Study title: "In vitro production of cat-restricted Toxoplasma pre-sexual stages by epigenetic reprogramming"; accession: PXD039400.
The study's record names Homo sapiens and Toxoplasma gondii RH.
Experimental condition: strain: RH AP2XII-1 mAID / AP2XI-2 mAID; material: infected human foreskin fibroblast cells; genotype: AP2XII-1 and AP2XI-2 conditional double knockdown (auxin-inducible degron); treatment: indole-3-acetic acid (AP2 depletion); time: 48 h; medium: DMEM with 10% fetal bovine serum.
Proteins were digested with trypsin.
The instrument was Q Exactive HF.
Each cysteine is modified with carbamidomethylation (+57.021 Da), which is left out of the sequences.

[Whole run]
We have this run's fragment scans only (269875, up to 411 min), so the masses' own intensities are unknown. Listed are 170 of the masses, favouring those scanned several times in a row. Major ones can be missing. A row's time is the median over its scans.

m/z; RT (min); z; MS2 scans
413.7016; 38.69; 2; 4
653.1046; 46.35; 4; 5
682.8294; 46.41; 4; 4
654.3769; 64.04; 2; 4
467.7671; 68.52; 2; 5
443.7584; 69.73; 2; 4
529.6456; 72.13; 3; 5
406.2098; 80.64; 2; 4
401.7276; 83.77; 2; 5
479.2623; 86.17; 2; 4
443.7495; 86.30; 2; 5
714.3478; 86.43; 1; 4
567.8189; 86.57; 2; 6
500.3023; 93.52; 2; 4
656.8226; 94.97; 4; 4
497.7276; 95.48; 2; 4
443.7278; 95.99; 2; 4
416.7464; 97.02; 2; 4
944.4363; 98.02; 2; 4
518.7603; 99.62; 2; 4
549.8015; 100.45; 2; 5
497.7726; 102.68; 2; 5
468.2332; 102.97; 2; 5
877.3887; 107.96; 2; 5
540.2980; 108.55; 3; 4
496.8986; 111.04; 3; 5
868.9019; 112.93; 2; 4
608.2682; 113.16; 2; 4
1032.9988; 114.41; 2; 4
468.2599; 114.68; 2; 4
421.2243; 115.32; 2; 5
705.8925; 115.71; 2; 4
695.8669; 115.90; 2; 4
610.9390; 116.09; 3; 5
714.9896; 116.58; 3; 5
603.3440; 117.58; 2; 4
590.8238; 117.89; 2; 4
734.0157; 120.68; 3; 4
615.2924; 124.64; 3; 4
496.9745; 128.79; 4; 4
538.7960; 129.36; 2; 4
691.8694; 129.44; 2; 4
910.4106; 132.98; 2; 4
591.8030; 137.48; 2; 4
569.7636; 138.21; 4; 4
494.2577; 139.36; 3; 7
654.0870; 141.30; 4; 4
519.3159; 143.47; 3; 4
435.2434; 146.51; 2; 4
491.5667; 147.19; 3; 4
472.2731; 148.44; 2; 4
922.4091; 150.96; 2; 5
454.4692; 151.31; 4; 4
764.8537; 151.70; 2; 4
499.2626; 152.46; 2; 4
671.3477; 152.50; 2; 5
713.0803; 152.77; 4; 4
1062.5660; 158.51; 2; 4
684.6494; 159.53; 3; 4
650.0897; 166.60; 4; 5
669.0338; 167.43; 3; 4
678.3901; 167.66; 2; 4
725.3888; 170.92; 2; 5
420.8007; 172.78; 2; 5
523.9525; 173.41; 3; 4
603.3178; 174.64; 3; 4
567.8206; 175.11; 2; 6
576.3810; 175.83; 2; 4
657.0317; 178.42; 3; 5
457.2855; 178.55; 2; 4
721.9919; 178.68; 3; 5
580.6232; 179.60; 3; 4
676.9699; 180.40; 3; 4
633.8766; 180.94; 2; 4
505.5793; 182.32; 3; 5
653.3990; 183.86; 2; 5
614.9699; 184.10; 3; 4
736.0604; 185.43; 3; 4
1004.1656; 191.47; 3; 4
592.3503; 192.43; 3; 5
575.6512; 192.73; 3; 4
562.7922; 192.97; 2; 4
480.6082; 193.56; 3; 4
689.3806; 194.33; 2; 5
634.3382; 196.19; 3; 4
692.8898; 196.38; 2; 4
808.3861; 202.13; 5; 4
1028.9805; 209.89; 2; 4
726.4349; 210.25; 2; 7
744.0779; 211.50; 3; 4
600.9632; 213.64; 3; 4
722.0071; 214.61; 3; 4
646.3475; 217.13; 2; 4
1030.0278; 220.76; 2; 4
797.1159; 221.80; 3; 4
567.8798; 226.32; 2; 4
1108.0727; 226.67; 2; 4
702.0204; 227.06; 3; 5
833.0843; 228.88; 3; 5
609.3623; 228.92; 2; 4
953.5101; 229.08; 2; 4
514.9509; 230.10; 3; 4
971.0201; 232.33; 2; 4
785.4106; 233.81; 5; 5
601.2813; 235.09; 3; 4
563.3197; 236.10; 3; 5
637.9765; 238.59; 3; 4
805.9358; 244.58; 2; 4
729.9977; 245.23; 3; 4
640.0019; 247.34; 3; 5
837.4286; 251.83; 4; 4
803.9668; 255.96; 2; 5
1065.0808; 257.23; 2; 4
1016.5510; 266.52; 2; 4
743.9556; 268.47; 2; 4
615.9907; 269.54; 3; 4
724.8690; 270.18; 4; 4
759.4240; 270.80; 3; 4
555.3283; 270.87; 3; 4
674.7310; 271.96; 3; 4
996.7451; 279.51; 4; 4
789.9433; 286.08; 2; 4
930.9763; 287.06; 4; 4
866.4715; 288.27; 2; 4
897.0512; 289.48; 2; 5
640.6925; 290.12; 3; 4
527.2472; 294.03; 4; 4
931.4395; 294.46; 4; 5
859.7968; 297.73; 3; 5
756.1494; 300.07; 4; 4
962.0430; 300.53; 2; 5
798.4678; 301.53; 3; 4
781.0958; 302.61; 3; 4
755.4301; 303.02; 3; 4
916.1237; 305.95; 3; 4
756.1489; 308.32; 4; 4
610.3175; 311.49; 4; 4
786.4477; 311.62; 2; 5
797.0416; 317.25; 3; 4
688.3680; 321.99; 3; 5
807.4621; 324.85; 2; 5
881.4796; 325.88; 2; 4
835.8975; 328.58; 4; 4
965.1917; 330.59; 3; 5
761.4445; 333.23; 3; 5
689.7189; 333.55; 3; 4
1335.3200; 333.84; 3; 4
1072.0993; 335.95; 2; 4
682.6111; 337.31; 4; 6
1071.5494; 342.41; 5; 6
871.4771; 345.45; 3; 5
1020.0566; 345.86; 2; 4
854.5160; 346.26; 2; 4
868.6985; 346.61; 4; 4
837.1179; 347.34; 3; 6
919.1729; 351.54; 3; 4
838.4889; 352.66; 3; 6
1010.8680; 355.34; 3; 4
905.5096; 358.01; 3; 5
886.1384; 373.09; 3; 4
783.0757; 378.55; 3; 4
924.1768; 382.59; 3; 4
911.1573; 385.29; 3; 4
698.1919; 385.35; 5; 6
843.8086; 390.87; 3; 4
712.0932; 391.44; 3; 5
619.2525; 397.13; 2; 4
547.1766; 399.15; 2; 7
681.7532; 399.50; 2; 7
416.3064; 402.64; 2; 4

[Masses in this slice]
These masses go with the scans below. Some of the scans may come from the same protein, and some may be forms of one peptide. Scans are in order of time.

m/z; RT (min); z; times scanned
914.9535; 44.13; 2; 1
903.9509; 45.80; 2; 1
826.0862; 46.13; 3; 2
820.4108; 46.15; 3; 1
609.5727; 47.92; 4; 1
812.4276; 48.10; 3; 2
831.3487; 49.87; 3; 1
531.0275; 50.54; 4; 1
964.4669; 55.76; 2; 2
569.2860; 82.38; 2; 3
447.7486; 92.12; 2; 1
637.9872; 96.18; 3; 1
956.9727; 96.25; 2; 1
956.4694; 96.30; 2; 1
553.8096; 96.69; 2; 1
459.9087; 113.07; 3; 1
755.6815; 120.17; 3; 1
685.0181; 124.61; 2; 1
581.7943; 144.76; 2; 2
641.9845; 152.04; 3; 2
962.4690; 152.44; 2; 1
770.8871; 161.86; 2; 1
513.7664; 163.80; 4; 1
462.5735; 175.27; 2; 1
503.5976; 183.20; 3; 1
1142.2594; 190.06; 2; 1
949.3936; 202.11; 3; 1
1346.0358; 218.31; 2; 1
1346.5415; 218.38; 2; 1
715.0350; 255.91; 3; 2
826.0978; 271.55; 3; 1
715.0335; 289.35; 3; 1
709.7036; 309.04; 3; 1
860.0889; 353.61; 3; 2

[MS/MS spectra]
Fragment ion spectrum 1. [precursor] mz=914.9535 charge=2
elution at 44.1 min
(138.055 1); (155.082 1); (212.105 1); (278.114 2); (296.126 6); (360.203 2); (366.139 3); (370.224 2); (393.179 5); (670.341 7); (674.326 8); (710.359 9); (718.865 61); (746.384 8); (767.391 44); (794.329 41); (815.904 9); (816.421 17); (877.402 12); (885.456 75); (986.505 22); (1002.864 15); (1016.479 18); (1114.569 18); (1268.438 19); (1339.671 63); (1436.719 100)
Fragment assignments: 278.114 (b3-H2O) | 296.126 (b3) | 393.179 (b4) | 670.341 (y11^2) | 710.359 (y12-NH3^2) | 718.865 (y12^2) | 767.391 (y13^2) | 885.456 (y7) | 986.505 (y8) | 1114.569 (y9) | 1339.671 (y11) | 1436.719 (y12)
Plausible peptides:
* (pyro)-QSPPPPQQTPQQTQQR, very likely
Protein: Emp24/gp25L/p24 family protein (TGRH88_050260, A0A7J6JWZ3, Toxoplasma gondii)

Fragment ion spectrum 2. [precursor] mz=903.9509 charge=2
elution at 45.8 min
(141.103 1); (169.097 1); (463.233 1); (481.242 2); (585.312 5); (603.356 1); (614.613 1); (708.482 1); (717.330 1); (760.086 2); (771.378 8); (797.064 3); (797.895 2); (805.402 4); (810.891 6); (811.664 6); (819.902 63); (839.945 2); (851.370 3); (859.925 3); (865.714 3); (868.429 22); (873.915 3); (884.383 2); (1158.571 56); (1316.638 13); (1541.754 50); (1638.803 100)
Fragment assignments: 141.103 (a2) | 169.097 (b2) | 481.242 (PPQGT internal) | 585.312 (y6) | 771.378 (y15^2) | 805.402 (y8) | 810.891 (y16-H2O^2) | 819.902 (y16^2) | 859.925 (y17-NH3^2) | 868.429 (y17^2) | 1158.571 (y11) | 1316.638 (y13) | 1541.754 (y15) | 1638.803 (y16)
Plausible peptides:
* APPPQGTPQQGYPQGGAR, very likely
Protein: Emp24/gp25L/p24 family protein (TGRH88_050260, A0A7J6JWZ3, Toxoplasma gondii)

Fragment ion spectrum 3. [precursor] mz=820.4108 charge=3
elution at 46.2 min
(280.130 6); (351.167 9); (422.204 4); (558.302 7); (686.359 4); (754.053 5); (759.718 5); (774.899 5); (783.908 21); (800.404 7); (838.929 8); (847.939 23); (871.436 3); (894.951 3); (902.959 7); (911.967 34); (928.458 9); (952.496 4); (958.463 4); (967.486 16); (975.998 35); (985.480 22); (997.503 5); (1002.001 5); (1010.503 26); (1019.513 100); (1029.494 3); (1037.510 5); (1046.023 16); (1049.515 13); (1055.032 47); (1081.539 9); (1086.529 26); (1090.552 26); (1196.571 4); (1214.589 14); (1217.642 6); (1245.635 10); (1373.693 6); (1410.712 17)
Fragment assignments: 280.130 (b3) | 351.167 (b4) | 422.204 (b5) | 558.302 (y6) | 686.359 (y7) | 759.718 (y23^3) | 774.899 (y16-H2O^2) | 783.908 (y16^2) | 800.404 (y8) | 838.929 (y17-H2O^2) | 847.939 (y17^2) | 871.436 (y9) | 902.959 (y18-H2O^2) | 911.967 (y18^2) | 928.458 (y10) | 975.998 (y19^2) | 985.480 (y11) | 1010.503 (y20-H2O^2) | 1019.513 (y20^2) | 1046.023 (y21-H2O^2) | 1049.515 (b10) | 1055.032 (y21^2) | 1081.539 (y22-H2O^2) | 1086.529 (y12) | 1090.552 (y22^2) | 1196.571 (y13-H2O) | 1214.589 (y13) | 1217.642 (a12) | 1245.635 (b12) | 1373.693 (b13) | 1410.712 (y15)
Plausible peptides:
* (pyro)-QAPAASQQQRPVQTGGANQGAGTPR, near certain
Protein: Emp24/gp25L/p24 family protein (TGRH88_050260, A0A7J6JWZ3, Toxoplasma gondii)

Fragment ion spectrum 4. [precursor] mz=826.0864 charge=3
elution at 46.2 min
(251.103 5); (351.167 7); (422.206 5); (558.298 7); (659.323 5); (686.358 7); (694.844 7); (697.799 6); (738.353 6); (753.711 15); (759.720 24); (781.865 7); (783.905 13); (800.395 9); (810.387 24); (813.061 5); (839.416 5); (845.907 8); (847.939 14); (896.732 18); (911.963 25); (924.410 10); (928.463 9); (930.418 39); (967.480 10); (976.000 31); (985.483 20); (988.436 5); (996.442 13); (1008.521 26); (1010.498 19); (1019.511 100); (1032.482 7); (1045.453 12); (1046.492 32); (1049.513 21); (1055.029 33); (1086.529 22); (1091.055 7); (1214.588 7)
Compared with scan 3, the neutral mass is about 17.03 Da heavier. Recurring here: scan 3's y13, y16^2, y17^2, y18^2, y19^2, y20^2, y21^2 and y23^3.
Fragment assignments: 351.167 (b4-NH3) | 422.206 (b5-NH3) | 558.298 (y6) | 686.358 (y7) | 759.720 (y23^3) | 783.905 (y16^2) | 800.395 (y8) | 839.416 (y17-NH3^2) | 847.939 (y17^2) | 911.963 (y18^2) | 928.463 (y10) | 967.480 (y11-H2O) | 976.000 (y19^2) | 985.483 (y11) | 1010.498 (y20-H2O^2) | 1019.511 (y20^2) | 1049.513 (b10-NH3) | 1055.029 (y21^2) | 1086.529 (y12) | 1214.588 (y13)
Plausible peptides:
* QAPAASQQQRPVQTGGANQGAGTPR, near certain
Protein: Emp24/gp25L/p24 family protein (TGRH88_050260, A0A7J6JWZ3, Toxoplasma gondii)

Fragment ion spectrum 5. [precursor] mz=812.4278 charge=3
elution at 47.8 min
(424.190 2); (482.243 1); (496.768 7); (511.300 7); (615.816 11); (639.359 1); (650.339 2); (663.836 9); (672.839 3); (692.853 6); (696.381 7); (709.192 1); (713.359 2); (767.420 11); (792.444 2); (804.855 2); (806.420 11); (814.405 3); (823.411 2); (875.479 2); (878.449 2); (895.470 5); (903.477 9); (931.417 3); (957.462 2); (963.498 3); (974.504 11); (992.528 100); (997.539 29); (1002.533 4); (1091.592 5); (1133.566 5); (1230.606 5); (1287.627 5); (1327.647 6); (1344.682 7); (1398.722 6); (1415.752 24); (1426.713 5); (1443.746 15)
Fragment assignments: 424.190 (b4-H2O) | 496.768 (y10^2) | 511.300 (y5) | 639.359 (y6) | 663.836 (b13-H2O^2) | 672.839 (b13^2) | 696.381 (y7) | 713.359 (b14-H2O^2) | 767.420 (y8) | 806.420 (precursor-H2O^3) | 823.411 (b7) | 878.449 (y9-NH3) | 895.470 (y9) | 992.528 (y10) | 997.539 (y20^2) | 1091.592 (y11) | 1327.647 (b13-NH3) | 1344.682 (b13) | 1415.752 (a14) | 1426.713 (b14-NH3) | 1443.746 (b14)
Plausible peptides:
* QGQQPQRPAPAGQVPQAGQPAPAR, very likely
Protein: Emp24/gp25L/p24 family protein (TGRH88_050260, A0A7J6JWZ3, Toxoplasma gondii)

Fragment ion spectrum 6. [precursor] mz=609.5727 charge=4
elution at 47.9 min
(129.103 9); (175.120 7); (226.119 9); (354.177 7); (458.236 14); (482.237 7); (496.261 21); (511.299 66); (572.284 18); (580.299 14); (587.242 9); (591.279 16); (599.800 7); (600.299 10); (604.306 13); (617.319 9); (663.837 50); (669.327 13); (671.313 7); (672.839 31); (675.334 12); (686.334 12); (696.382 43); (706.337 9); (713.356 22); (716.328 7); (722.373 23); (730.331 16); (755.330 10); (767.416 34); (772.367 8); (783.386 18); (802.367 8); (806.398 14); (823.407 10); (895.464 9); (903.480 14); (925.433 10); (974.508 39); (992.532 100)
Same neutral mass as scan 5, in a different charge state and at about the same time. Recurring here: that scan's b7, b13^2, y5, y7, y8, y9 and y10.
Fragment assignments: 175.120 (y1) | 226.119 (QP internal) | 354.177 (QQP internal) | 482.237 (QQPQ internal) | 496.261 (b9^2) | 511.299 (y5) | 580.299 (b11^2) | 599.800 (b12-H2O^2) | 600.299 (b12-NH3^2) | 663.837 (b13-H2O^2) | 672.839 (b13^2) | 696.382 (y7) | 722.373 (b14^2) | 767.416 (y8) | 806.398 (b7-NH3) | 823.407 (b7) | 895.464 (y9) | 992.532 (y10)
Plausible peptides:
* QGQQPQRPAPAGQVPQAGQPAPAR, very likely
Protein: Emp24/gp25L/p24 family protein (TGRH88_050260, A0A7J6JWZ3, Toxoplasma gondii)

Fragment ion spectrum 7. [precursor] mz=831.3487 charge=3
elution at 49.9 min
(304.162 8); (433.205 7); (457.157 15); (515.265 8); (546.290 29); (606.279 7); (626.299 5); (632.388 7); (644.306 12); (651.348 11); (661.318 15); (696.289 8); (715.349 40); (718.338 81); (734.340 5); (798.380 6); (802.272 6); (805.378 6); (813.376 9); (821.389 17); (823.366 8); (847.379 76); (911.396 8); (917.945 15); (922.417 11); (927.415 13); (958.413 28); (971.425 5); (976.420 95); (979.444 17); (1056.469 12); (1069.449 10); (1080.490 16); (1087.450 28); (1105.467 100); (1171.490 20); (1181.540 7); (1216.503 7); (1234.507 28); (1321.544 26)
Fragment assignments: 304.162 (y2) | 433.205 (y3) | 457.157 (PDED internal) | 546.290 (y4) | 626.299 (b6-H2O) | 644.306 (b6) | 651.348 (b7-CH4SO) | 661.318 (y5) | 715.349 (b7) | 718.338 (y6) | 847.379 (y7) | 927.415 (b9) | 958.413 (y8-H2O) | 976.420 (y8) | 1056.469 (b10) | 1087.450 (y9-H2O) | 1105.467 (y9) | 1171.490 (b11) | 1216.503 (y10-H2O) | 1234.507 (y10) | 1321.544 (y11)
Plausible peptides:
* AEM(ox)KPAAPDEDSEEEEGDLEER, near certain
Protein: Emp24/gp25L/p24 family protein (TGRH88_050260, A0A7J6JWZ3, Toxoplasma gondii)
Probably co-isolated: LGKPHVPPAKPADAVGASEQSTTTGTSQSSEAGR, charge 4, m/z 830.67; its peaks: 632.388 (b6) | 734.340 (y7) | 979.444 (y10) | 1080.490 (y11) | 1181.540 (y12)

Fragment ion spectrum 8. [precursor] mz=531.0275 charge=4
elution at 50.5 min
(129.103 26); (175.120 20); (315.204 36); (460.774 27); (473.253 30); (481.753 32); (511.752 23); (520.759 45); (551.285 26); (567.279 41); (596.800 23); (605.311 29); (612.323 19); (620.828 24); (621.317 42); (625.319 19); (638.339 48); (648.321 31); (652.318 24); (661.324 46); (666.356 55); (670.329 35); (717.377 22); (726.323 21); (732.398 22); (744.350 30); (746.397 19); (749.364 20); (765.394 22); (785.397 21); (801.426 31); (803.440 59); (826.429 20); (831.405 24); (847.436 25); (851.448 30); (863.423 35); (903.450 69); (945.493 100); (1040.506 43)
Fragment assignments: 129.103 (y1-H2O) | 315.204 (y3) | 511.752 (y9-H2O^2) | 520.759 (y9^2) | 567.279 (b5-NH3) | 596.800 (y11-H2O^2) | 661.324 (y12-H2O^2) | 666.356 (b6-NH3) | 670.329 (y12^2) | 831.405 (b15-NH3^2) | 903.450 (y8) | 1040.506 (y9)
Plausible peptides:
* QTKPEVVEGIHTEETQPAK, toss-up
Protein: 5'-nucleotidase, C-terminal domain-containing protein (BN1205_037480, B6KST4, Toxoplasma gondii), if the peptide is right

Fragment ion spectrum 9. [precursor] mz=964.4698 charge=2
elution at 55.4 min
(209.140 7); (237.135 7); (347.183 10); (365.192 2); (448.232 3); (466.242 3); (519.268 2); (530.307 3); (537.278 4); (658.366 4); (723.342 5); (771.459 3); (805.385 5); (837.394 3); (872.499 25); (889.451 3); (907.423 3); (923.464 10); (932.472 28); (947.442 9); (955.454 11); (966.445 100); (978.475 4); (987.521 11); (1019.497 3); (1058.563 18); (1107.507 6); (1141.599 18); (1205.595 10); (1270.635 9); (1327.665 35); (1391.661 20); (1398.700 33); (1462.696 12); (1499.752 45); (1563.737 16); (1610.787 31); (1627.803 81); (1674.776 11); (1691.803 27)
Fragment assignments: 209.140 (a2) | 237.135 (b2) | 347.183 (b3-H2O) | 365.192 (b3) | 448.232 (b4-H2O) | 466.242 (b4) | 519.268 (b5-H2O) | 530.307 (y4) | 537.278 (b5) | 658.366 (y5) | 723.342 (b7) | 837.394 (y15-H2O^2) | 872.499 (y7) | 932.472 (precursor-CH4SO^2) | 955.454 (precursor-H2O^2) | 987.521 (y8) | 1058.563 (y9) | 1141.599 (y10-CH4SO) | 1205.595 (y10) | 1270.635 (y11-CH4SO) | 1327.665 (y12-CH4SO) | 1391.661 (y12) | 1398.700 (y13-CH4SO) | 1462.696 (y13) | 1499.752 (y14-CH4SO) | 1563.737 (y14) | 1627.803 (y15-CH4SO) | 1674.776 (y15-NH3) | 1691.803 (y15)
Plausible peptides:
* HVQTAGEM(ox)ADTLQNQLR, near certain
Protein: Emp24/gp25L/p24 family protein (TGRH88_050260, A0A7J6JWZ3, Toxoplasma gondii)

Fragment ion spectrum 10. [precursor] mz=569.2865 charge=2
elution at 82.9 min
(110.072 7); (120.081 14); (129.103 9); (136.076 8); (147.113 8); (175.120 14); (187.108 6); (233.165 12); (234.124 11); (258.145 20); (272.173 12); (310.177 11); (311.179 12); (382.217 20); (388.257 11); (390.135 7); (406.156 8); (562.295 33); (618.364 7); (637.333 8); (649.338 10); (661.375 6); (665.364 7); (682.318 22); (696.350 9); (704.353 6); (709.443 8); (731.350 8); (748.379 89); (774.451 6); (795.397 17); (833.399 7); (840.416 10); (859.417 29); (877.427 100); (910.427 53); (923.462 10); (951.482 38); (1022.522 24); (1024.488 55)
Fragment assignments: 120.081 (immonium F) | 175.120 (y1) | 233.165 (a2) | 562.295 (y5) | 731.350 (y6-NH3) | 748.379 (y6) | 859.417 (y7-H2O) | 877.427 (y7) | 1024.488 (y8)
Plausible peptides:
* IFEWGTTQR, very likely
Protein: 5'-nucleotidase, C-terminal domain-containing protein (BN1205_037480, B6KST4, Toxoplasma gondii)

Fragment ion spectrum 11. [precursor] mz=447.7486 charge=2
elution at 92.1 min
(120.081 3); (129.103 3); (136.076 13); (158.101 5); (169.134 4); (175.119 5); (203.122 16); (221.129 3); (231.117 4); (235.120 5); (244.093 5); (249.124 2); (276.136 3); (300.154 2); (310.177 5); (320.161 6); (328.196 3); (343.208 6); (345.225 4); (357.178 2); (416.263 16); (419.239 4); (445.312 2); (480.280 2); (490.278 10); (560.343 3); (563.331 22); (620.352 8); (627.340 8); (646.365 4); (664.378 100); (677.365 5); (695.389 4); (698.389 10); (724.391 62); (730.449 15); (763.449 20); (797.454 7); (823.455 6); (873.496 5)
Fragment assignments: 120.081 (immonium F) | 175.119 (y1) | 203.122 (a2) | 221.129 (TF-CO internal) | 231.117 (b2) | 249.124 (TF internal) | 320.161 (TFA internal) | 328.196 (y3-NH3) | 345.225 (y3) | 416.263 (y4) | 563.331 (y5) | 646.365 (y6-H2O) | 664.378 (y6) | 763.449 (y7)
Plausible peptides:
* MVTFAIGR, near certain
Protein: Emp24/gp25L/p24 family protein (TGRH88_050260, A0A7J6JWZ3, Toxoplasma gondii)
Probably co-isolated: YGGELVPHFPAR, charge 3, m/z 448.24; its peaks: 343.208 (y3) | 490.278 (y4) | 627.340 (y5) | 724.391 (y6) | 823.455 (y7)

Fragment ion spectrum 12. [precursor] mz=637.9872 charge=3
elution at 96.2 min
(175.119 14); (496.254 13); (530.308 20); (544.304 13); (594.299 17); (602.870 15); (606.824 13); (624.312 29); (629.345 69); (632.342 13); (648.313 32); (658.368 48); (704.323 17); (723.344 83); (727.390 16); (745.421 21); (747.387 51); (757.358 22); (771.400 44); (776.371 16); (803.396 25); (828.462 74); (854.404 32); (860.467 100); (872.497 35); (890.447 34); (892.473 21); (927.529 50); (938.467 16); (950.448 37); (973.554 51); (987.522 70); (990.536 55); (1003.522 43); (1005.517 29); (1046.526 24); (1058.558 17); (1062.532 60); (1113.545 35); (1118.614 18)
Against scan 9, this peptide measures about 15.99 Da lighter. Shared peaks include that scan's b7, y4, y5, y7, y8 and y9.
Fragment assignments: 175.119 (y1) | 530.308 (y4) | 594.299 (b6) | 658.368 (y5) | 723.344 (b7) | 872.497 (y7) | 987.522 (y8) | 1058.558 (y9)
Plausible peptides:
* HVQTAGEMADTLQNQLR, near certain
Protein: Emp24/gp25L/p24 family protein (TGRH88_050260, A0A7J6JWZ3, Toxoplasma gondii)

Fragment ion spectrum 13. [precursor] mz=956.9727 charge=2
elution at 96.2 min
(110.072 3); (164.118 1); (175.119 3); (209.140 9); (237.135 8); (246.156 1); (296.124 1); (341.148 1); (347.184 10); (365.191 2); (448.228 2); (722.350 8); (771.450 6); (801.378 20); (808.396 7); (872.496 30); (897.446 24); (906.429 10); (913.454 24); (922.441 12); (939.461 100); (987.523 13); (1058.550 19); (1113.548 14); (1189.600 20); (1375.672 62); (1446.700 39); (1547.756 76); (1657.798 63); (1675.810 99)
Fragment assignments: 110.072 (immonium H) | 175.119 (y1) | 209.140 (a2) | 237.135 (b2) | 347.184 (b3-H2O) | 365.191 (b3) | 448.228 (b4-H2O) | 771.450 (y6) | 872.496 (y7) | 987.523 (y8) | 1058.550 (y9) | 1189.600 (y10) | 1375.672 (y12) | 1446.700 (y13) | 1547.756 (y14) | 1657.798 (y15-H2O) | 1675.810 (y15)
Plausible peptides:
* HVQTAGEMADTLQNQLR at M+1, near certain
Protein: Emp24/gp25L/p24 family protein (TGRH88_050260, A0A7J6JWZ3, Toxoplasma gondii)

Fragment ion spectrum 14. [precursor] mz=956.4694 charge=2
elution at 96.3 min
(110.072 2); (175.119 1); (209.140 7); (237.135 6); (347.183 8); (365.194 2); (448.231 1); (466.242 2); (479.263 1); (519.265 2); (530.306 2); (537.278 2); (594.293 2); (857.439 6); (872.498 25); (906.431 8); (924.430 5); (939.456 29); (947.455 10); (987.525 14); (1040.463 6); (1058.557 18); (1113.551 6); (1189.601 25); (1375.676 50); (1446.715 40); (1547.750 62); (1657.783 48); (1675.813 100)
The same neutral mass as scan 12, in a different charge state and at about the same time. The peaks in common include scan 12's y1, y4, y7, y8 and y9.
Fragment assignments: 110.072 (immonium H) | 175.119 (y1) | 209.140 (a2) | 237.135 (b2) | 347.183 (b3-H2O) | 365.194 (b3) | 448.231 (b4-H2O) | 466.242 (b4) | 519.265 (b5-H2O) | 530.306 (y4) | 537.278 (b5) | 872.498 (y7) | 987.525 (y8) | 1058.557 (y9) | 1189.601 (y10) | 1375.676 (y12) | 1446.715 (y13) | 1547.750 (y14) | 1675.813 (y15)
Plausible peptides:
* HVQTAGEMADTLQNQLR, near certain
Protein: Emp24/gp25L/p24 family protein (TGRH88_050260, A0A7J6JWZ3, Toxoplasma gondii)

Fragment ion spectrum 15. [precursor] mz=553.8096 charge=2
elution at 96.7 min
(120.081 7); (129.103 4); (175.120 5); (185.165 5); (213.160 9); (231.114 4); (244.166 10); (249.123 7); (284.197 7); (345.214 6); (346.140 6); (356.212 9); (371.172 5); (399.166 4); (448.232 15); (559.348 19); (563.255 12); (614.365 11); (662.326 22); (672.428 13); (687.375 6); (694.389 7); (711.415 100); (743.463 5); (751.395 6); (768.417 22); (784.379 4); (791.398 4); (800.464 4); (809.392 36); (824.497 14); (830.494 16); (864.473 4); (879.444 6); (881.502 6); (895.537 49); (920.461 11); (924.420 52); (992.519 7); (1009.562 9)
Fragment assignments: 120.081 (immonium F) | 129.103 (y1-H2O) | 244.166 (y2) | 249.123 (a2) | 345.214 (y3) | 346.140 (b3-H2O) | 559.348 (y5) | 672.428 (y6) | 743.463 (y7) | 830.494 (y8)
Plausible peptides:
* EFSAITLTPK, near certain
Protein: 5'-nucleotidase, C-terminal domain-containing protein (BN1205_037480, B6KST4, Toxoplasma gondii)
Probably co-isolated: VLALPPQTLR, charge 2, m/z 554.35; its peaks: 175.120 (y1) | 213.160 (b2) | 284.197 (b3) | 614.365 (y5) | 711.415 (y6) | 824.497 (y7) | 895.537 (y8)

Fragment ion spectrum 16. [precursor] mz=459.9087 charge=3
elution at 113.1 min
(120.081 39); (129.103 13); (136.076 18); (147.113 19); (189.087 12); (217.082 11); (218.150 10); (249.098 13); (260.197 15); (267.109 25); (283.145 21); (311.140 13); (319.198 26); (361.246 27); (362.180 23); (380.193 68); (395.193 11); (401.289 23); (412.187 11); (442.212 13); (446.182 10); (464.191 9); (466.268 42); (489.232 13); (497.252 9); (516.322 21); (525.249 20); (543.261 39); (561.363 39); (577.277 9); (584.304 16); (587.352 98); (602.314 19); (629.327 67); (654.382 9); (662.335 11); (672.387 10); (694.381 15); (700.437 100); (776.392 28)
Fragment assignments: 120.081 (immonium F) | 129.103 (y1-H2O) | 136.076 (immonium Y) | 147.113 (y1) | 218.150 (y2) | 319.198 (y3) | 380.193 (y6-NH3^2) | 412.187 (YFT internal) | 466.268 (y4) | 489.232 (b5) | 584.304 (b6-H2O) | 602.314 (b6) | 629.327 (y5) | 776.392 (y6)
Plausible peptides:
* SKSEGLFYFTAK, near certain
Protein: Emp24/gp25L/p24 family protein (TGRH88_050260, A0A7J6JWZ3, Toxoplasma gondii)

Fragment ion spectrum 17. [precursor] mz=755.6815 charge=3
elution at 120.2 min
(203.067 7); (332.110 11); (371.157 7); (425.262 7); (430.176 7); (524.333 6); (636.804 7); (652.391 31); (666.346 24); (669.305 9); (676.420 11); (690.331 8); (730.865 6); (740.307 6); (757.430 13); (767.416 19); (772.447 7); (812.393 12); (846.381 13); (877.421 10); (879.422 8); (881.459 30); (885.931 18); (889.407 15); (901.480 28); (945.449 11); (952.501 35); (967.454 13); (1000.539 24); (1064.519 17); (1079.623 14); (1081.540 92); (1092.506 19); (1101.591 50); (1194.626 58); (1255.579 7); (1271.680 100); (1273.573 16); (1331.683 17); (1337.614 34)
Fragment assignments: 203.067 (b2) | 332.110 (b3) | 425.262 (y3) | 524.333 (y4) | 652.391 (y6) | 666.346 (y12^2) | 730.865 (y13^2) | 767.416 (y7) | 812.393 (y14^2) | 877.421 (y15-NH3^2) | 881.459 (y8) | 885.931 (y15^2) | 952.501 (y9) | 1064.519 (y10-NH3) | 1081.540 (y10) | 1194.626 (y11) | 1331.683 (y12)
Plausible peptides:
* SDEYFYEHIEANDGAVHLR, near certain
Protein: Emp24/gp25L/p24 family protein (TGRH88_050260, A0A7J6JWZ3, Toxoplasma gondii)

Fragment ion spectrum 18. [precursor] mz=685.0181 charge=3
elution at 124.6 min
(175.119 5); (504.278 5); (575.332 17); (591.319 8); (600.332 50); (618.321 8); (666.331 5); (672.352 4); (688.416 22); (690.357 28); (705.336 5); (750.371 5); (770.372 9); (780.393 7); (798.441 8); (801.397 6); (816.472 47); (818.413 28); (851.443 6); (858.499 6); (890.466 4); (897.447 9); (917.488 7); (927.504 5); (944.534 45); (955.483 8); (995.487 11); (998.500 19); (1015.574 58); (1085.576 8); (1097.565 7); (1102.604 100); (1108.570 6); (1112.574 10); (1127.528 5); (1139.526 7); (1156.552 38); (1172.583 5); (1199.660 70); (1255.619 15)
Fragment assignments: 175.119 (y1) | 504.278 (y4) | 666.331 (b6-H2O) | 672.352 (y5-H2O) | 690.357 (y5) | 780.393 (b7-NH3) | 801.397 (y6-NH3) | 818.413 (y6) | 955.483 (y7) | 1097.565 (b10) | 1139.526 (y9-NH3) | 1156.552 (y9) | 1255.619 (y10)
Plausible peptides:
* KGTYSFIVSNHQWLESR at M+1, very likely
Protein: Emp24/gp25L/p24 family protein (TGRH88_050260, A0A7J6JWZ3, Toxoplasma gondii)

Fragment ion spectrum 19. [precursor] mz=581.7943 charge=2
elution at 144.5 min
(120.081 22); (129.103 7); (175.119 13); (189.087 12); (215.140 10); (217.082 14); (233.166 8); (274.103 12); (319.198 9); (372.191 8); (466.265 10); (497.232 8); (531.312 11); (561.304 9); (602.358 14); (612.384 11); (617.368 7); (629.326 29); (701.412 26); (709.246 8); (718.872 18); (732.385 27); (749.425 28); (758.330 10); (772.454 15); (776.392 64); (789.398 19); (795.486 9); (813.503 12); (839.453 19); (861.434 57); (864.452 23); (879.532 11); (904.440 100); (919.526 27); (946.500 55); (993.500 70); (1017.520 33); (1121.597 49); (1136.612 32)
Relative to scan 16, the neutral mass is about 215.13 Da lighter. Recurring here: scan 16's y3, y4, y5 and y6. Moved by the same mass: scan 16's b5 to 274.103 (b3 here).
Fragment assignments: 120.081 (immonium F) | 129.103 (y1-H2O) | 189.087 (a2) | 217.082 (b2) | 274.103 (b3) | 319.198 (y3) | 466.265 (y4) | 629.326 (y5) | 776.392 (y6) | 946.500 (y8)
Plausible peptides:
* SEGLFYFTAK, near certain
Protein: Emp24/gp25L/p24 family protein (TGRH88_050260, A0A7J6JWZ3, Toxoplasma gondii)

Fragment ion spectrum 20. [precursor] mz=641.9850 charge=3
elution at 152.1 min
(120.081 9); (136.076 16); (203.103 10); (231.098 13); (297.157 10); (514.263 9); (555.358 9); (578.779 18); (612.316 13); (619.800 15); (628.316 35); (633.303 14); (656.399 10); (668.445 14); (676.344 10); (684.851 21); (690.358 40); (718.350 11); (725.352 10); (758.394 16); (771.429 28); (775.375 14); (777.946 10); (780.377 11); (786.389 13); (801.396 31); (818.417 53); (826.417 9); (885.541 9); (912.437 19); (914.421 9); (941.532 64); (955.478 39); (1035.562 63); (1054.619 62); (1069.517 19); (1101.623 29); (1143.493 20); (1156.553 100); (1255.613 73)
Fragment assignments: 120.081 (immonium F) | 136.076 (immonium Y) | 578.779 (y9^2) | 619.800 (y10-NH3^2) | 628.316 (y10^2) | 676.344 (y11-NH3^2) | 684.851 (y11^2) | 690.358 (y5) | 758.394 (y12^2) | 801.396 (y6-NH3) | 818.417 (y6) | 955.478 (y7) | 1069.517 (y8) | 1156.553 (y9) | 1255.613 (y10)
Plausible peptides:
* GTYSFIVSNHQWLESR, near certain
Protein: Emp24/gp25L/p24 family protein (TGRH88_050260, A0A7J6JWZ3, Toxoplasma gondii)

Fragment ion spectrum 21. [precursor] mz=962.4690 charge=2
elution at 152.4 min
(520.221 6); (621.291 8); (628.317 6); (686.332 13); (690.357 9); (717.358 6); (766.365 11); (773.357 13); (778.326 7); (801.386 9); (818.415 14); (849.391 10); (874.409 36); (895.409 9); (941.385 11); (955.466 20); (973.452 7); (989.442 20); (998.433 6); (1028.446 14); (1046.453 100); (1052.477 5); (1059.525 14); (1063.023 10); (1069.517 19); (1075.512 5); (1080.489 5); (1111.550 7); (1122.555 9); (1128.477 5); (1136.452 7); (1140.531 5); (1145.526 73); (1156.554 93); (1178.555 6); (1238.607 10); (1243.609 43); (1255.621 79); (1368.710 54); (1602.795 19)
Same neutral mass as scan 20, in a different charge state and at about the same time. Recurring here: that scan's y5, y6, y7, y8, y9, y10 and y10^2.
Fragment assignments: 628.317 (y10^2) | 690.357 (y5) | 801.386 (y6-NH3) | 818.415 (y6) | 955.466 (y7) | 1052.477 (y8-NH3) | 1069.517 (y8) | 1156.554 (y9) | 1238.607 (y10-NH3) | 1255.621 (y10) | 1368.710 (y11) | 1602.795 (y13)
Plausible peptides:
* GTYSFIVSNHQWLESR, very likely
Protein: Emp24/gp25L/p24 family protein (TGRH88_050260, A0A7J6JWZ3, Toxoplasma gondii)
Probably co-isolated: QVYEEEYGSSLEDDVVGDTSGYYQR, charge 3, m/z 963.42; its peaks: 773.357 (y6) | 778.326 (b6) | 874.409 (y7) | 941.385 (b7) | 1046.453 (y9) | 1145.526 (y10)

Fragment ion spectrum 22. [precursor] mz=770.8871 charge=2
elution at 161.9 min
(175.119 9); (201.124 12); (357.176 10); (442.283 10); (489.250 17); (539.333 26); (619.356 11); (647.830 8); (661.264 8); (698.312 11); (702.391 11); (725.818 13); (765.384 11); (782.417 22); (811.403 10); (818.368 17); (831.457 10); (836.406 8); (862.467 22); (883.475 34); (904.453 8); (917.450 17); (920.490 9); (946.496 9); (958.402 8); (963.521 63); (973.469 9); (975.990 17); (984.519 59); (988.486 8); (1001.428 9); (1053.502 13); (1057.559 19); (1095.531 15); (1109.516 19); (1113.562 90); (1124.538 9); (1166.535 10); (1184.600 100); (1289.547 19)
Fragment assignments: 175.119 (y1) | 201.124 (a2) | 357.176 (b3) | 489.250 (y3-NH3) | 619.356 (y4) | 647.830 (y10-H2O^2) | 765.384 (y5-NH3) | 782.417 (y5) | 883.475 (y6) | 984.519 (y7) | 1113.562 (y8) | 1184.600 (y9)
Plausible peptides:
* DIQAETTYLW(diox)IR, very likely
Protein: Emp24/gp25L/p24 family protein (TGRH88_050260, A0A7J6JWZ3, Toxoplasma gondii)

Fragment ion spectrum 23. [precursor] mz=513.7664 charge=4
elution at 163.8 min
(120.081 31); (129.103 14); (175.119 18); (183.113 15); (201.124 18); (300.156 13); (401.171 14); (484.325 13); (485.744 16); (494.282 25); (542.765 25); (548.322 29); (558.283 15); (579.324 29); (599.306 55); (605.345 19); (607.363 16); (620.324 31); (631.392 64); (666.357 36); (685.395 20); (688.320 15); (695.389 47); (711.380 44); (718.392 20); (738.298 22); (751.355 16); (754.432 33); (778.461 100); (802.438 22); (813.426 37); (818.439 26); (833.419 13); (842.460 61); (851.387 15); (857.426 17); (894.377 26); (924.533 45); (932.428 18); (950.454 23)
Fragment assignments: 129.103 (y1-H2O) | 201.124 (a2) | 401.171 (b4) | 485.744 (y8^2) | 542.765 (y10^2) | 599.306 (y11^2) | 718.392 (y6) | 833.419 (y7)
Plausible peptides:
* EVDGIDLILGGHDHAYVTK, very likely
Protein: 5'-nucleotidase, C-terminal domain-containing protein (BN1205_037480, B6KST4, Toxoplasma gondii)

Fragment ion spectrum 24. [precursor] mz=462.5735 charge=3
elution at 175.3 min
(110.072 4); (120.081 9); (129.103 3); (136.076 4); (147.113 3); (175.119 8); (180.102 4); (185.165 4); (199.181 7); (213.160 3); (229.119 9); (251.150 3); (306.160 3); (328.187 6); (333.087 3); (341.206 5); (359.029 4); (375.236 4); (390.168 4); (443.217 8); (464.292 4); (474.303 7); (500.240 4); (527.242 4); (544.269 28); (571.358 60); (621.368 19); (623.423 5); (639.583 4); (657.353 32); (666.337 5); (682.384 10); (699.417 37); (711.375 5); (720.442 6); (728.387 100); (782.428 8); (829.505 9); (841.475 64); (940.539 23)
Fragment assignments: 110.072 (immonium H) | 175.119 (y1) | 185.165 (LV-CO internal) | 213.160 (LV internal) | 229.119 (DL internal) | 306.160 (y2) | 328.187 (DLV internal) | 333.087 (b3) | 443.217 (y3) | 527.242 (y4-NH3) | 544.269 (y4) | 657.353 (y5) | 728.387 (y6) | 841.475 (y7) | 940.539 (y8)
Plausible peptides:
* GCDLVIALTHMR, near certain
Protein: 5'-nucleotidase, C-terminal domain-containing protein (BN1205_037480, B6KST4, Toxoplasma gondii)

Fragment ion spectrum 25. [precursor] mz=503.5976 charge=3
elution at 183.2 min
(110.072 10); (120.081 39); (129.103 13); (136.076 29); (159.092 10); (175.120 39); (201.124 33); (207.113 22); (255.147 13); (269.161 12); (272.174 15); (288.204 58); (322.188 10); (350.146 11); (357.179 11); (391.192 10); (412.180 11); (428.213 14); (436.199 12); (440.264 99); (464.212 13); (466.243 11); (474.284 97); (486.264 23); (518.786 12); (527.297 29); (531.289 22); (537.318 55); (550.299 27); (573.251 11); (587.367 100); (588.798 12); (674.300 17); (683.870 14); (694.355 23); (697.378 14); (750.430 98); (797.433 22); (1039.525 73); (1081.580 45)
Against scan 22, the neutral mass is about 31.99 Da lighter. The peaks in common include scan 22's b3 and y1. Shifted by that mass: that scan's y4 to 587.367, y5 to 750.430, y8 to 1081.580.
Fragment assignments: 136.076 (immonium Y) | 159.092 (immonium W) | 175.120 (y1) | 201.124 (a2) | 288.204 (y2) | 357.179 (b3) | 428.213 (b4) | 474.284 (y3) | 587.367 (y4) | 697.378 (y11^2) | 750.430 (y5) | 1081.580 (y8)
Plausible peptides:
* DIQAETTYLWIR, near certain
Protein: Emp24/gp25L/p24 family protein (TGRH88_050260, A0A7J6JWZ3, Toxoplasma gondii)

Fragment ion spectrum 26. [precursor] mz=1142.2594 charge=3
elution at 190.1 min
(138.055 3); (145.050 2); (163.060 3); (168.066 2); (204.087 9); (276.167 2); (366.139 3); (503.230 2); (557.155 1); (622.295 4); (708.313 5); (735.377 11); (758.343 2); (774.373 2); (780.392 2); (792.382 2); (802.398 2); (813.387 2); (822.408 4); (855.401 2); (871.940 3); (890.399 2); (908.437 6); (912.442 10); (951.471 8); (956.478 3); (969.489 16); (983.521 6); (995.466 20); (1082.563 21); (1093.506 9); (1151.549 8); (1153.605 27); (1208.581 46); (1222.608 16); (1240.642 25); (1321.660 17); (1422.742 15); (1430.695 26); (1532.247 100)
Fragment assignments: none made
Plausible peptides: not identified

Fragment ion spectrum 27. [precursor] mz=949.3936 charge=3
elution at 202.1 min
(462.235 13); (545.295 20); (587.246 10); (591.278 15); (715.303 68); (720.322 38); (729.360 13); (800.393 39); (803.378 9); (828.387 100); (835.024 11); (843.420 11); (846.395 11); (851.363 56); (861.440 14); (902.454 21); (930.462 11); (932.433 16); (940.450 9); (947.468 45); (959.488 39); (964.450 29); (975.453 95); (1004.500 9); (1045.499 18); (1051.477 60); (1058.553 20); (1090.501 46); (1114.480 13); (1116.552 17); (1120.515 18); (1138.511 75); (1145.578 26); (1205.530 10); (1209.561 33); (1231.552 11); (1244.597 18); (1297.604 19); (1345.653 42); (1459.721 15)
Fragment assignments: 462.235 (y3) | 587.246 (b5) | 591.278 (y4) | 715.303 (b6) | 720.322 (y5) | 800.393 (a7) | 828.387 (b7) | 851.363 (y6) | 947.468 (a8) | 964.450 (y7) | 975.453 (b8) | 1051.477 (y8) | 1090.501 (b9) | 1120.515 (y9-H2O) | 1138.511 (y9) | 1205.530 (b10) | 1209.561 (y10)
Plausible peptides:
* REDEGQLFDDDDDSASSLMEEWEK, near certain
Protein: Emp24/gp25L/p24 family protein (TGRH88_050260, A0A7J6JWZ3, Toxoplasma gondii)

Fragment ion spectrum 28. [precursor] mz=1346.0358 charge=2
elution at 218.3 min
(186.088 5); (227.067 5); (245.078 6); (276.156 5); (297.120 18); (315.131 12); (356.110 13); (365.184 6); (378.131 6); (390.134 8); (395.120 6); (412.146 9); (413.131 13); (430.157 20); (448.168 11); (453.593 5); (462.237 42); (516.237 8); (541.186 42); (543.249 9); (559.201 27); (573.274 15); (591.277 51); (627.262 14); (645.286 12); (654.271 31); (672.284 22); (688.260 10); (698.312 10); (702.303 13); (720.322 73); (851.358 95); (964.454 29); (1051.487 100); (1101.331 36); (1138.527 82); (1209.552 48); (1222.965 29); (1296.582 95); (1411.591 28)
Fragment assignments: 186.088 (GQ internal) | 227.067 (b2-H2O) | 245.078 (b2) | 276.156 (y2) | 297.120 (EGQ-H2O internal) | 315.131 (EGQ internal) | 356.110 (b3-H2O) | 378.131 (FDD internal) | 390.134 (MEE internal) | 413.131 (b4-H2O) | 430.157 (DEGQ internal) | 462.237 (y3) | 541.186 (b5-H2O) | 559.201 (b5) | 573.274 (y4-H2O) | 591.277 (y4) | 654.271 (b6-H2O) | 672.284 (b6) | 702.303 (y5-H2O) | 720.322 (y5) | 851.358 (y6) | 964.454 (y7) | 1051.487 (y8) | 1138.527 (y9) | 1209.552 (y10) | 1296.582 (y11) | 1411.591 (y12)
Plausible peptides:
* EDEGQLFDDDDDSASSLMEEWEK at M+1, near certain
Protein: Emp24/gp25L/p24 family protein (TGRH88_050260, A0A7J6JWZ3, Toxoplasma gondii)

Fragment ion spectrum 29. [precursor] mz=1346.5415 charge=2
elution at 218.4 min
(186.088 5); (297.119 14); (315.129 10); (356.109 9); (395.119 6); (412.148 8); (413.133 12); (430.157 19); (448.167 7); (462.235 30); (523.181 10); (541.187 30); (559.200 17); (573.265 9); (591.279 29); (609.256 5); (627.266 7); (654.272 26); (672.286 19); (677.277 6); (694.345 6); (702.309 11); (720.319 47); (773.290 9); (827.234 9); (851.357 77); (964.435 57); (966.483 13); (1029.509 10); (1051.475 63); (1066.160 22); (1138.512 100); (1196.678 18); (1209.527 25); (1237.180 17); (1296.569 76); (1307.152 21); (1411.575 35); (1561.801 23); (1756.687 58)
Fragment assignments: 186.088 (GQ internal) | 297.119 (EGQ-H2O internal) | 315.129 (EGQ internal) | 356.109 (b3-H2O) | 413.133 (b4-H2O) | 430.157 (DEGQ internal) | 462.235 (y3) | 541.187 (b5-H2O) | 559.200 (b5) | 573.265 (y4-H2O) | 591.279 (y4) | 654.272 (b6-H2O) | 672.286 (b6) | 702.309 (y5-H2O) | 720.319 (y5) | 851.357 (y6) | 964.435 (y7) | 1051.475 (y8) | 1138.512 (y9) | 1209.527 (y10) | 1296.569 (y11) | 1756.687 (y15)
Plausible peptides:
* EDEGQLFDDDDDSASSLMEEWEK at M+2, near certain
Protein: Emp24/gp25L/p24 family protein (TGRH88_050260, A0A7J6JWZ3, Toxoplasma gondii)

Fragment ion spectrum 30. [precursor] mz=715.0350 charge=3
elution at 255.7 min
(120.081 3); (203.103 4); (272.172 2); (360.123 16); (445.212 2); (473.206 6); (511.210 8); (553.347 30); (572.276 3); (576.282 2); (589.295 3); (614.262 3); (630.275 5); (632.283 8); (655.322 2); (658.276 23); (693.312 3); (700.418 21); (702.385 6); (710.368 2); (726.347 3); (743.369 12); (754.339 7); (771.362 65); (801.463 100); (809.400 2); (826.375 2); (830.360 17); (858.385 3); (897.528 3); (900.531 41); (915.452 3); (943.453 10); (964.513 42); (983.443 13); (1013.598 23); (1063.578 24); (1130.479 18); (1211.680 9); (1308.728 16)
Fragment assignments: 120.081 (immonium F) | 272.172 (y2) | 360.123 (PDM(ox) internal) | 473.206 (IPDM(ox) internal) | 511.210 (b4) | 553.347 (y5) | 572.276 (PDM(ox)LV internal) | 658.276 (b5) | 700.418 (y6) | 743.369 (a6) | 754.339 (b6-NH3) | 771.362 (b6) | 801.463 (y7) | 900.531 (y8) | 983.443 (b8) | 1130.479 (b9) | 1211.680 (y11-CH4SO) | 1308.728 (y12-CH4SO)
Plausible peptides:
* HMQNFIPDM(ox)LVTFPLAPR, near certain
Protein: Emp24/gp25L/p24 family protein (TGRH88_050260, A0A7J6JWZ3, Toxoplasma gondii)
Probably co-isolated: LGPVVYVLDLADR, charge 2, m/z 715.41; its peaks: 589.295 (y5) | 702.385 (y6) | 964.513 (y8) | 1063.578 (y9)

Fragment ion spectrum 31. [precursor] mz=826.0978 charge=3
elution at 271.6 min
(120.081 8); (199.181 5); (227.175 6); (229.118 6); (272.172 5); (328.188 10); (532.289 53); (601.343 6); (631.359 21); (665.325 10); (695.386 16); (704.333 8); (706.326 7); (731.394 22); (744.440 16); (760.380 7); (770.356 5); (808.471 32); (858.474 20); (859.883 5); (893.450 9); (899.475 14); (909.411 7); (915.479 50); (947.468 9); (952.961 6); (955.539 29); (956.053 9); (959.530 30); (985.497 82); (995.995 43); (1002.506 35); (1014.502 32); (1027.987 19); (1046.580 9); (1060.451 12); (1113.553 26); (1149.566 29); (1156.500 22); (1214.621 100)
Fragment assignments: 120.081 (immonium F) | 229.118 (DI internal) | 695.386 (b7) | 731.394 (y7) | 808.471 (b8) | 915.479 (y9) | 955.539 (b9) | 985.497 (y10-NH3) | 1002.506 (y10) | 1113.553 (b22-NH3^2) | 1149.566 (y11) | 1214.621 (b12)
Plausible peptides:
* RGPDGLVLFSGDIFSPSPLSEASK, very likely
Protein: 5'-nucleotidase, C-terminal domain-containing protein (BN1205_037480, B6KST4, Toxoplasma gondii)

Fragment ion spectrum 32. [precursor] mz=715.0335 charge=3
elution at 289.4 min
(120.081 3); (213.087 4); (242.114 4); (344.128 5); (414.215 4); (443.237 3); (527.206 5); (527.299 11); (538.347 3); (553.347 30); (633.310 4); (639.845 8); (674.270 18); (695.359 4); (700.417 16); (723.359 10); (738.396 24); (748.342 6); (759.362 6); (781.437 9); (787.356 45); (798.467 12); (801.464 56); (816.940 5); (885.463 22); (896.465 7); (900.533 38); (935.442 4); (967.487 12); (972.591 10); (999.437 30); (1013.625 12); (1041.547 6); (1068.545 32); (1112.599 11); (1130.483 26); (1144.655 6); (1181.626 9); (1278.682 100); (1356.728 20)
The same precursor as scan 30, but 34 min later. A modification may sit on another residue here, which would move the fragments between the two sites. Recurring here: scan 30's b9, y5, y6, y7 and y8.
Fragment assignments: 120.081 (immonium F) | 213.087 (PD internal) | 344.128 (PDM internal) | 527.206 (b4) | 553.347 (y5) | 674.270 (b5) | 700.417 (y6) | 723.359 (b6-CH4SO) | 759.362 (a6) | 787.356 (b6) | 801.464 (y7) | 900.533 (y8) | 935.442 (b8-CH4SO) | 999.437 (b8) | 1013.625 (y9) | 1130.483 (b9) | 1144.655 (y10) | 1356.728 (y12)
Plausible peptides:
* HM(ox)QNFIPDMLVTFPLAPR, near certain
Protein: Emp24/gp25L/p24 family protein (TGRH88_050260, A0A7J6JWZ3, Toxoplasma gondii)
Probably co-isolated: HLYIPNFVGALPGSLPITADNEHLLR, charge 4, m/z 715.14; its peaks: 414.215 (b3) | 527.299 (b4) | 538.347 (y4) | 738.396 (b6) | 781.437 (y6) | 885.463 (b7) | 896.465 (y7) | 1068.545 (y9) | 1112.599 (b10) | 1181.626 (y10) | 1278.682 (y11)

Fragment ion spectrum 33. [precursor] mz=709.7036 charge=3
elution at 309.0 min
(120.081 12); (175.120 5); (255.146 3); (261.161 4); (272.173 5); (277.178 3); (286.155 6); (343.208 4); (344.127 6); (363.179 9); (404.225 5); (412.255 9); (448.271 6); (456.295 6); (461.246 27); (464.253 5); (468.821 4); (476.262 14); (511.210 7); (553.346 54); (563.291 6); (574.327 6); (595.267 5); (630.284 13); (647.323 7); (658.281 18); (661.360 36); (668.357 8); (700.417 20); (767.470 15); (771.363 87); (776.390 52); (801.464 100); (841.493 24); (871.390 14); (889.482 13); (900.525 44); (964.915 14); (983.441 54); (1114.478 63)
Compared with scan 32, this peptide measures about 15.99 Da lighter. The peaks in common include scan 32's y5, y6, y7 and y8. Shifted by that mass: scan 32's b4 to 511.210, b5 to 658.281, b6 to 771.363, b8 to 983.441, b9 to 1114.478.
Fragment assignments: 120.081 (immonium F) | 175.120 (y1) | 255.146 (y2-NH3) | 261.161 (FI internal) | 272.173 (y2) | 277.178 (y5^2) | 343.208 (y3) | 344.127 (PDM internal) | 456.295 (y4) | 511.210 (b4) | 553.346 (y5) | 630.284 (a5) | 658.281 (b5) | 700.417 (y6) | 771.363 (b6) | 801.464 (y7) | 900.525 (y8) | 983.441 (b8) | 1114.478 (b9)
Plausible peptides:
* HMQNFIPDMLVTFPLAPR, near certain
Protein: Emp24/gp25L/p24 family protein (TGRH88_050260, A0A7J6JWZ3, Toxoplasma gondii)
Probably co-isolated: AASPCVLFFDELDSIGTQR, charge 3, m/z 709.35; its peaks: 404.225 (y3) | 461.246 (y4) | 661.360 (y6) | 776.390 (y7) | 889.482 (y8)

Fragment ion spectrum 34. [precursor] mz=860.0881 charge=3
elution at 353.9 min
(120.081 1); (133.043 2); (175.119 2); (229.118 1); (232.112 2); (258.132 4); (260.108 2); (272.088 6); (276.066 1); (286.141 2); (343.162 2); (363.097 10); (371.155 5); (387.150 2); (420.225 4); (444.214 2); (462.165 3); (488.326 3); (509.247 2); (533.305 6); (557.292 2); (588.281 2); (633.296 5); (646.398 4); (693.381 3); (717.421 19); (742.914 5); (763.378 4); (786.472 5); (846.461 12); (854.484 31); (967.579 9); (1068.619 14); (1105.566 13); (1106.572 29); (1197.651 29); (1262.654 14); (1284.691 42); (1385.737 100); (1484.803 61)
Fragment assignments: 120.081 (immonium F) | 133.043 (immonium C(cam)) | 175.119 (y1) | 229.118 (EV internal) | 232.112 (CV-CO internal) | 260.108 (CV internal) | 276.066 (DC internal) | 286.141 (GEV internal) | 363.097 (b3) | 387.150 (AEGE internal) | 420.225 (y4) | 462.165 (b4) | 533.305 (y5) | 646.398 (y6) | 693.381 (y13^2) | 717.421 (y7) | 742.914 (y14^2) | 854.484 (y8) | 967.579 (y9) | 1068.619 (y10) | 1197.651 (y11) | 1284.691 (y12) | 1385.737 (y13) | 1484.803 (y14)
Plausible peptides:
* SDCVFAEGEVVTSETLHAILSGTR, near certain
Protein: 5'-nucleotidase, C-terminal domain-containing protein (BN1205_037480, B6KST4, Toxoplasma gondii)

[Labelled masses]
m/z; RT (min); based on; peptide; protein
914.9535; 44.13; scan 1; (pyro)-QSPPPPQQTPQQTQQR; Emp24/gp25L/p24 family protein (A0A7J6JWZ3)
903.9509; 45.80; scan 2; APPPQGTPQQGYPQGGAR; Emp24/gp25L/p24 family protein (A0A7J6JWZ3)
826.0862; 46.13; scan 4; QAPAASQQQRPVQTGGANQGAGTPR; Emp24/gp25L/p24 family protein (A0A7J6JWZ3)
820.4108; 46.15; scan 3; (pyro)-QAPAASQQQRPVQTGGANQGAGTPR; Emp24/gp25L/p24 family protein (A0A7J6JWZ3)
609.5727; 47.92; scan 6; QGQQPQRPAPAGQVPQAGQPAPAR; Emp24/gp25L/p24 family protein (A0A7J6JWZ3)
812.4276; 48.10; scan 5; QGQQPQRPAPAGQVPQAGQPAPAR; Emp24/gp25L/p24 family protein (A0A7J6JWZ3)
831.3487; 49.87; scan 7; AEM(ox)KPAAPDEDSEEEEGDLEER; Emp24/gp25L/p24 family protein (A0A7J6JWZ3)
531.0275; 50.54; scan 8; QTKPEVVEGIHTEETQPAK (uncertain); 5'-nucleotidase, C-terminal domain-containing protein (B6KST4), if the peptide is right
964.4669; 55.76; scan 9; HVQTAGEM(ox)ADTLQNQLR; Emp24/gp25L/p24 family protein (A0A7J6JWZ3)
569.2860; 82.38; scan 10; IFEWGTTQR; 5'-nucleotidase, C-terminal domain-containing protein (B6KST4)
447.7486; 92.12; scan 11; MVTFAIGR; Emp24/gp25L/p24 family protein (A0A7J6JWZ3)
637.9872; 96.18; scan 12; HVQTAGEMADTLQNQLR; Emp24/gp25L/p24 family protein (A0A7J6JWZ3)
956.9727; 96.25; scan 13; HVQTAGEMADTLQNQLR at M+1; Emp24/gp25L/p24 family protein (A0A7J6JWZ3)
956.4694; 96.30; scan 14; HVQTAGEMADTLQNQLR; Emp24/gp25L/p24 family protein (A0A7J6JWZ3)
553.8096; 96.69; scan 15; EFSAITLTPK; 5'-nucleotidase, C-terminal domain-containing protein (B6KST4)
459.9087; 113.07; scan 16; SKSEGLFYFTAK; Emp24/gp25L/p24 family protein (A0A7J6JWZ3)
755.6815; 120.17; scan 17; SDEYFYEHIEANDGAVHLR; Emp24/gp25L/p24 family protein (A0A7J6JWZ3)
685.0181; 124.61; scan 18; KGTYSFIVSNHQWLESR at M+1; Emp24/gp25L/p24 family protein (A0A7J6JWZ3)
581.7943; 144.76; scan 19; SEGLFYFTAK; Emp24/gp25L/p24 family protein (A0A7J6JWZ3)
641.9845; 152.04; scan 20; GTYSFIVSNHQWLESR; Emp24/gp25L/p24 family protein (A0A7J6JWZ3)
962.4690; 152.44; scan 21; GTYSFIVSNHQWLESR; Emp24/gp25L/p24 family protein (A0A7J6JWZ3)
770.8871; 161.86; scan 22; DIQAETTYLW(diox)IR; Emp24/gp25L/p24 family protein (A0A7J6JWZ3)
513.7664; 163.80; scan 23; EVDGIDLILGGHDHAYVTK; 5'-nucleotidase, C-terminal domain-containing protein (B6KST4)
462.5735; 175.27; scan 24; GCDLVIALTHMR; 5'-nucleotidase, C-terminal domain-containing protein (B6KST4)
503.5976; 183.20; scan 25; DIQAETTYLWIR; Emp24/gp25L/p24 family protein (A0A7J6JWZ3)
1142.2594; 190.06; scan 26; unassigned; -
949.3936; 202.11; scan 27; REDEGQLFDDDDDSASSLMEEWEK; Emp24/gp25L/p24 family protein (A0A7J6JWZ3)
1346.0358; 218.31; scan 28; EDEGQLFDDDDDSASSLMEEWEK at M+1; Emp24/gp25L/p24 family protein (A0A7J6JWZ3)
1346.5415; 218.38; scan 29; EDEGQLFDDDDDSASSLMEEWEK at M+2; Emp24/gp25L/p24 family protein (A0A7J6JWZ3)
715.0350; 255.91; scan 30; HMQNFIPDM(ox)LVTFPLAPR; Emp24/gp25L/p24 family protein (A0A7J6JWZ3)
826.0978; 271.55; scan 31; RGPDGLVLFSGDIFSPSPLSEASK; 5'-nucleotidase, C-terminal domain-containing protein (B6KST4)
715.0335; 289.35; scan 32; HM(ox)QNFIPDMLVTFPLAPR; Emp24/gp25L/p24 family protein (A0A7J6JWZ3)
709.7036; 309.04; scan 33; HMQNFIPDMLVTFPLAPR; Emp24/gp25L/p24 family protein (A0A7J6JWZ3)
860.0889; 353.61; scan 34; SDCVFAEGEVVTSETLHAILSGTR; 5'-nucleotidase, C-terminal domain-containing protein (B6KST4)

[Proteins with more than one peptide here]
- Scans 1, 2, 3, 4, 5, 6, 7, 9, 11, 12, 13, 14, 16, 17, 18, 19, 20, 21, 22, 25, 27, 28, 29, 30, 32 and 33: 16 peptides of Emp24/gp25L/p24 family protein (TGRH88_050260, A0A7J6JWZ3, Toxoplasma gondii). These scans cover residues 277-294, 320-343, 357-372, 391-415, 453-474, 477-537, 567-578, 580-604 and 614-642 of its 689 residues.
- Scans 10, 15, 23, 24, 31 and 34: 6 peptides of 5'-nucleotidase, C-terminal domain-containing protein (BN1205_037480, B6KST4, Toxoplasma gondii). These scans cover residues 142-165, 228-236, 281-292, 302-320, 336-345 and 530-553 of its 710 residues. Scan 8 may belong here too.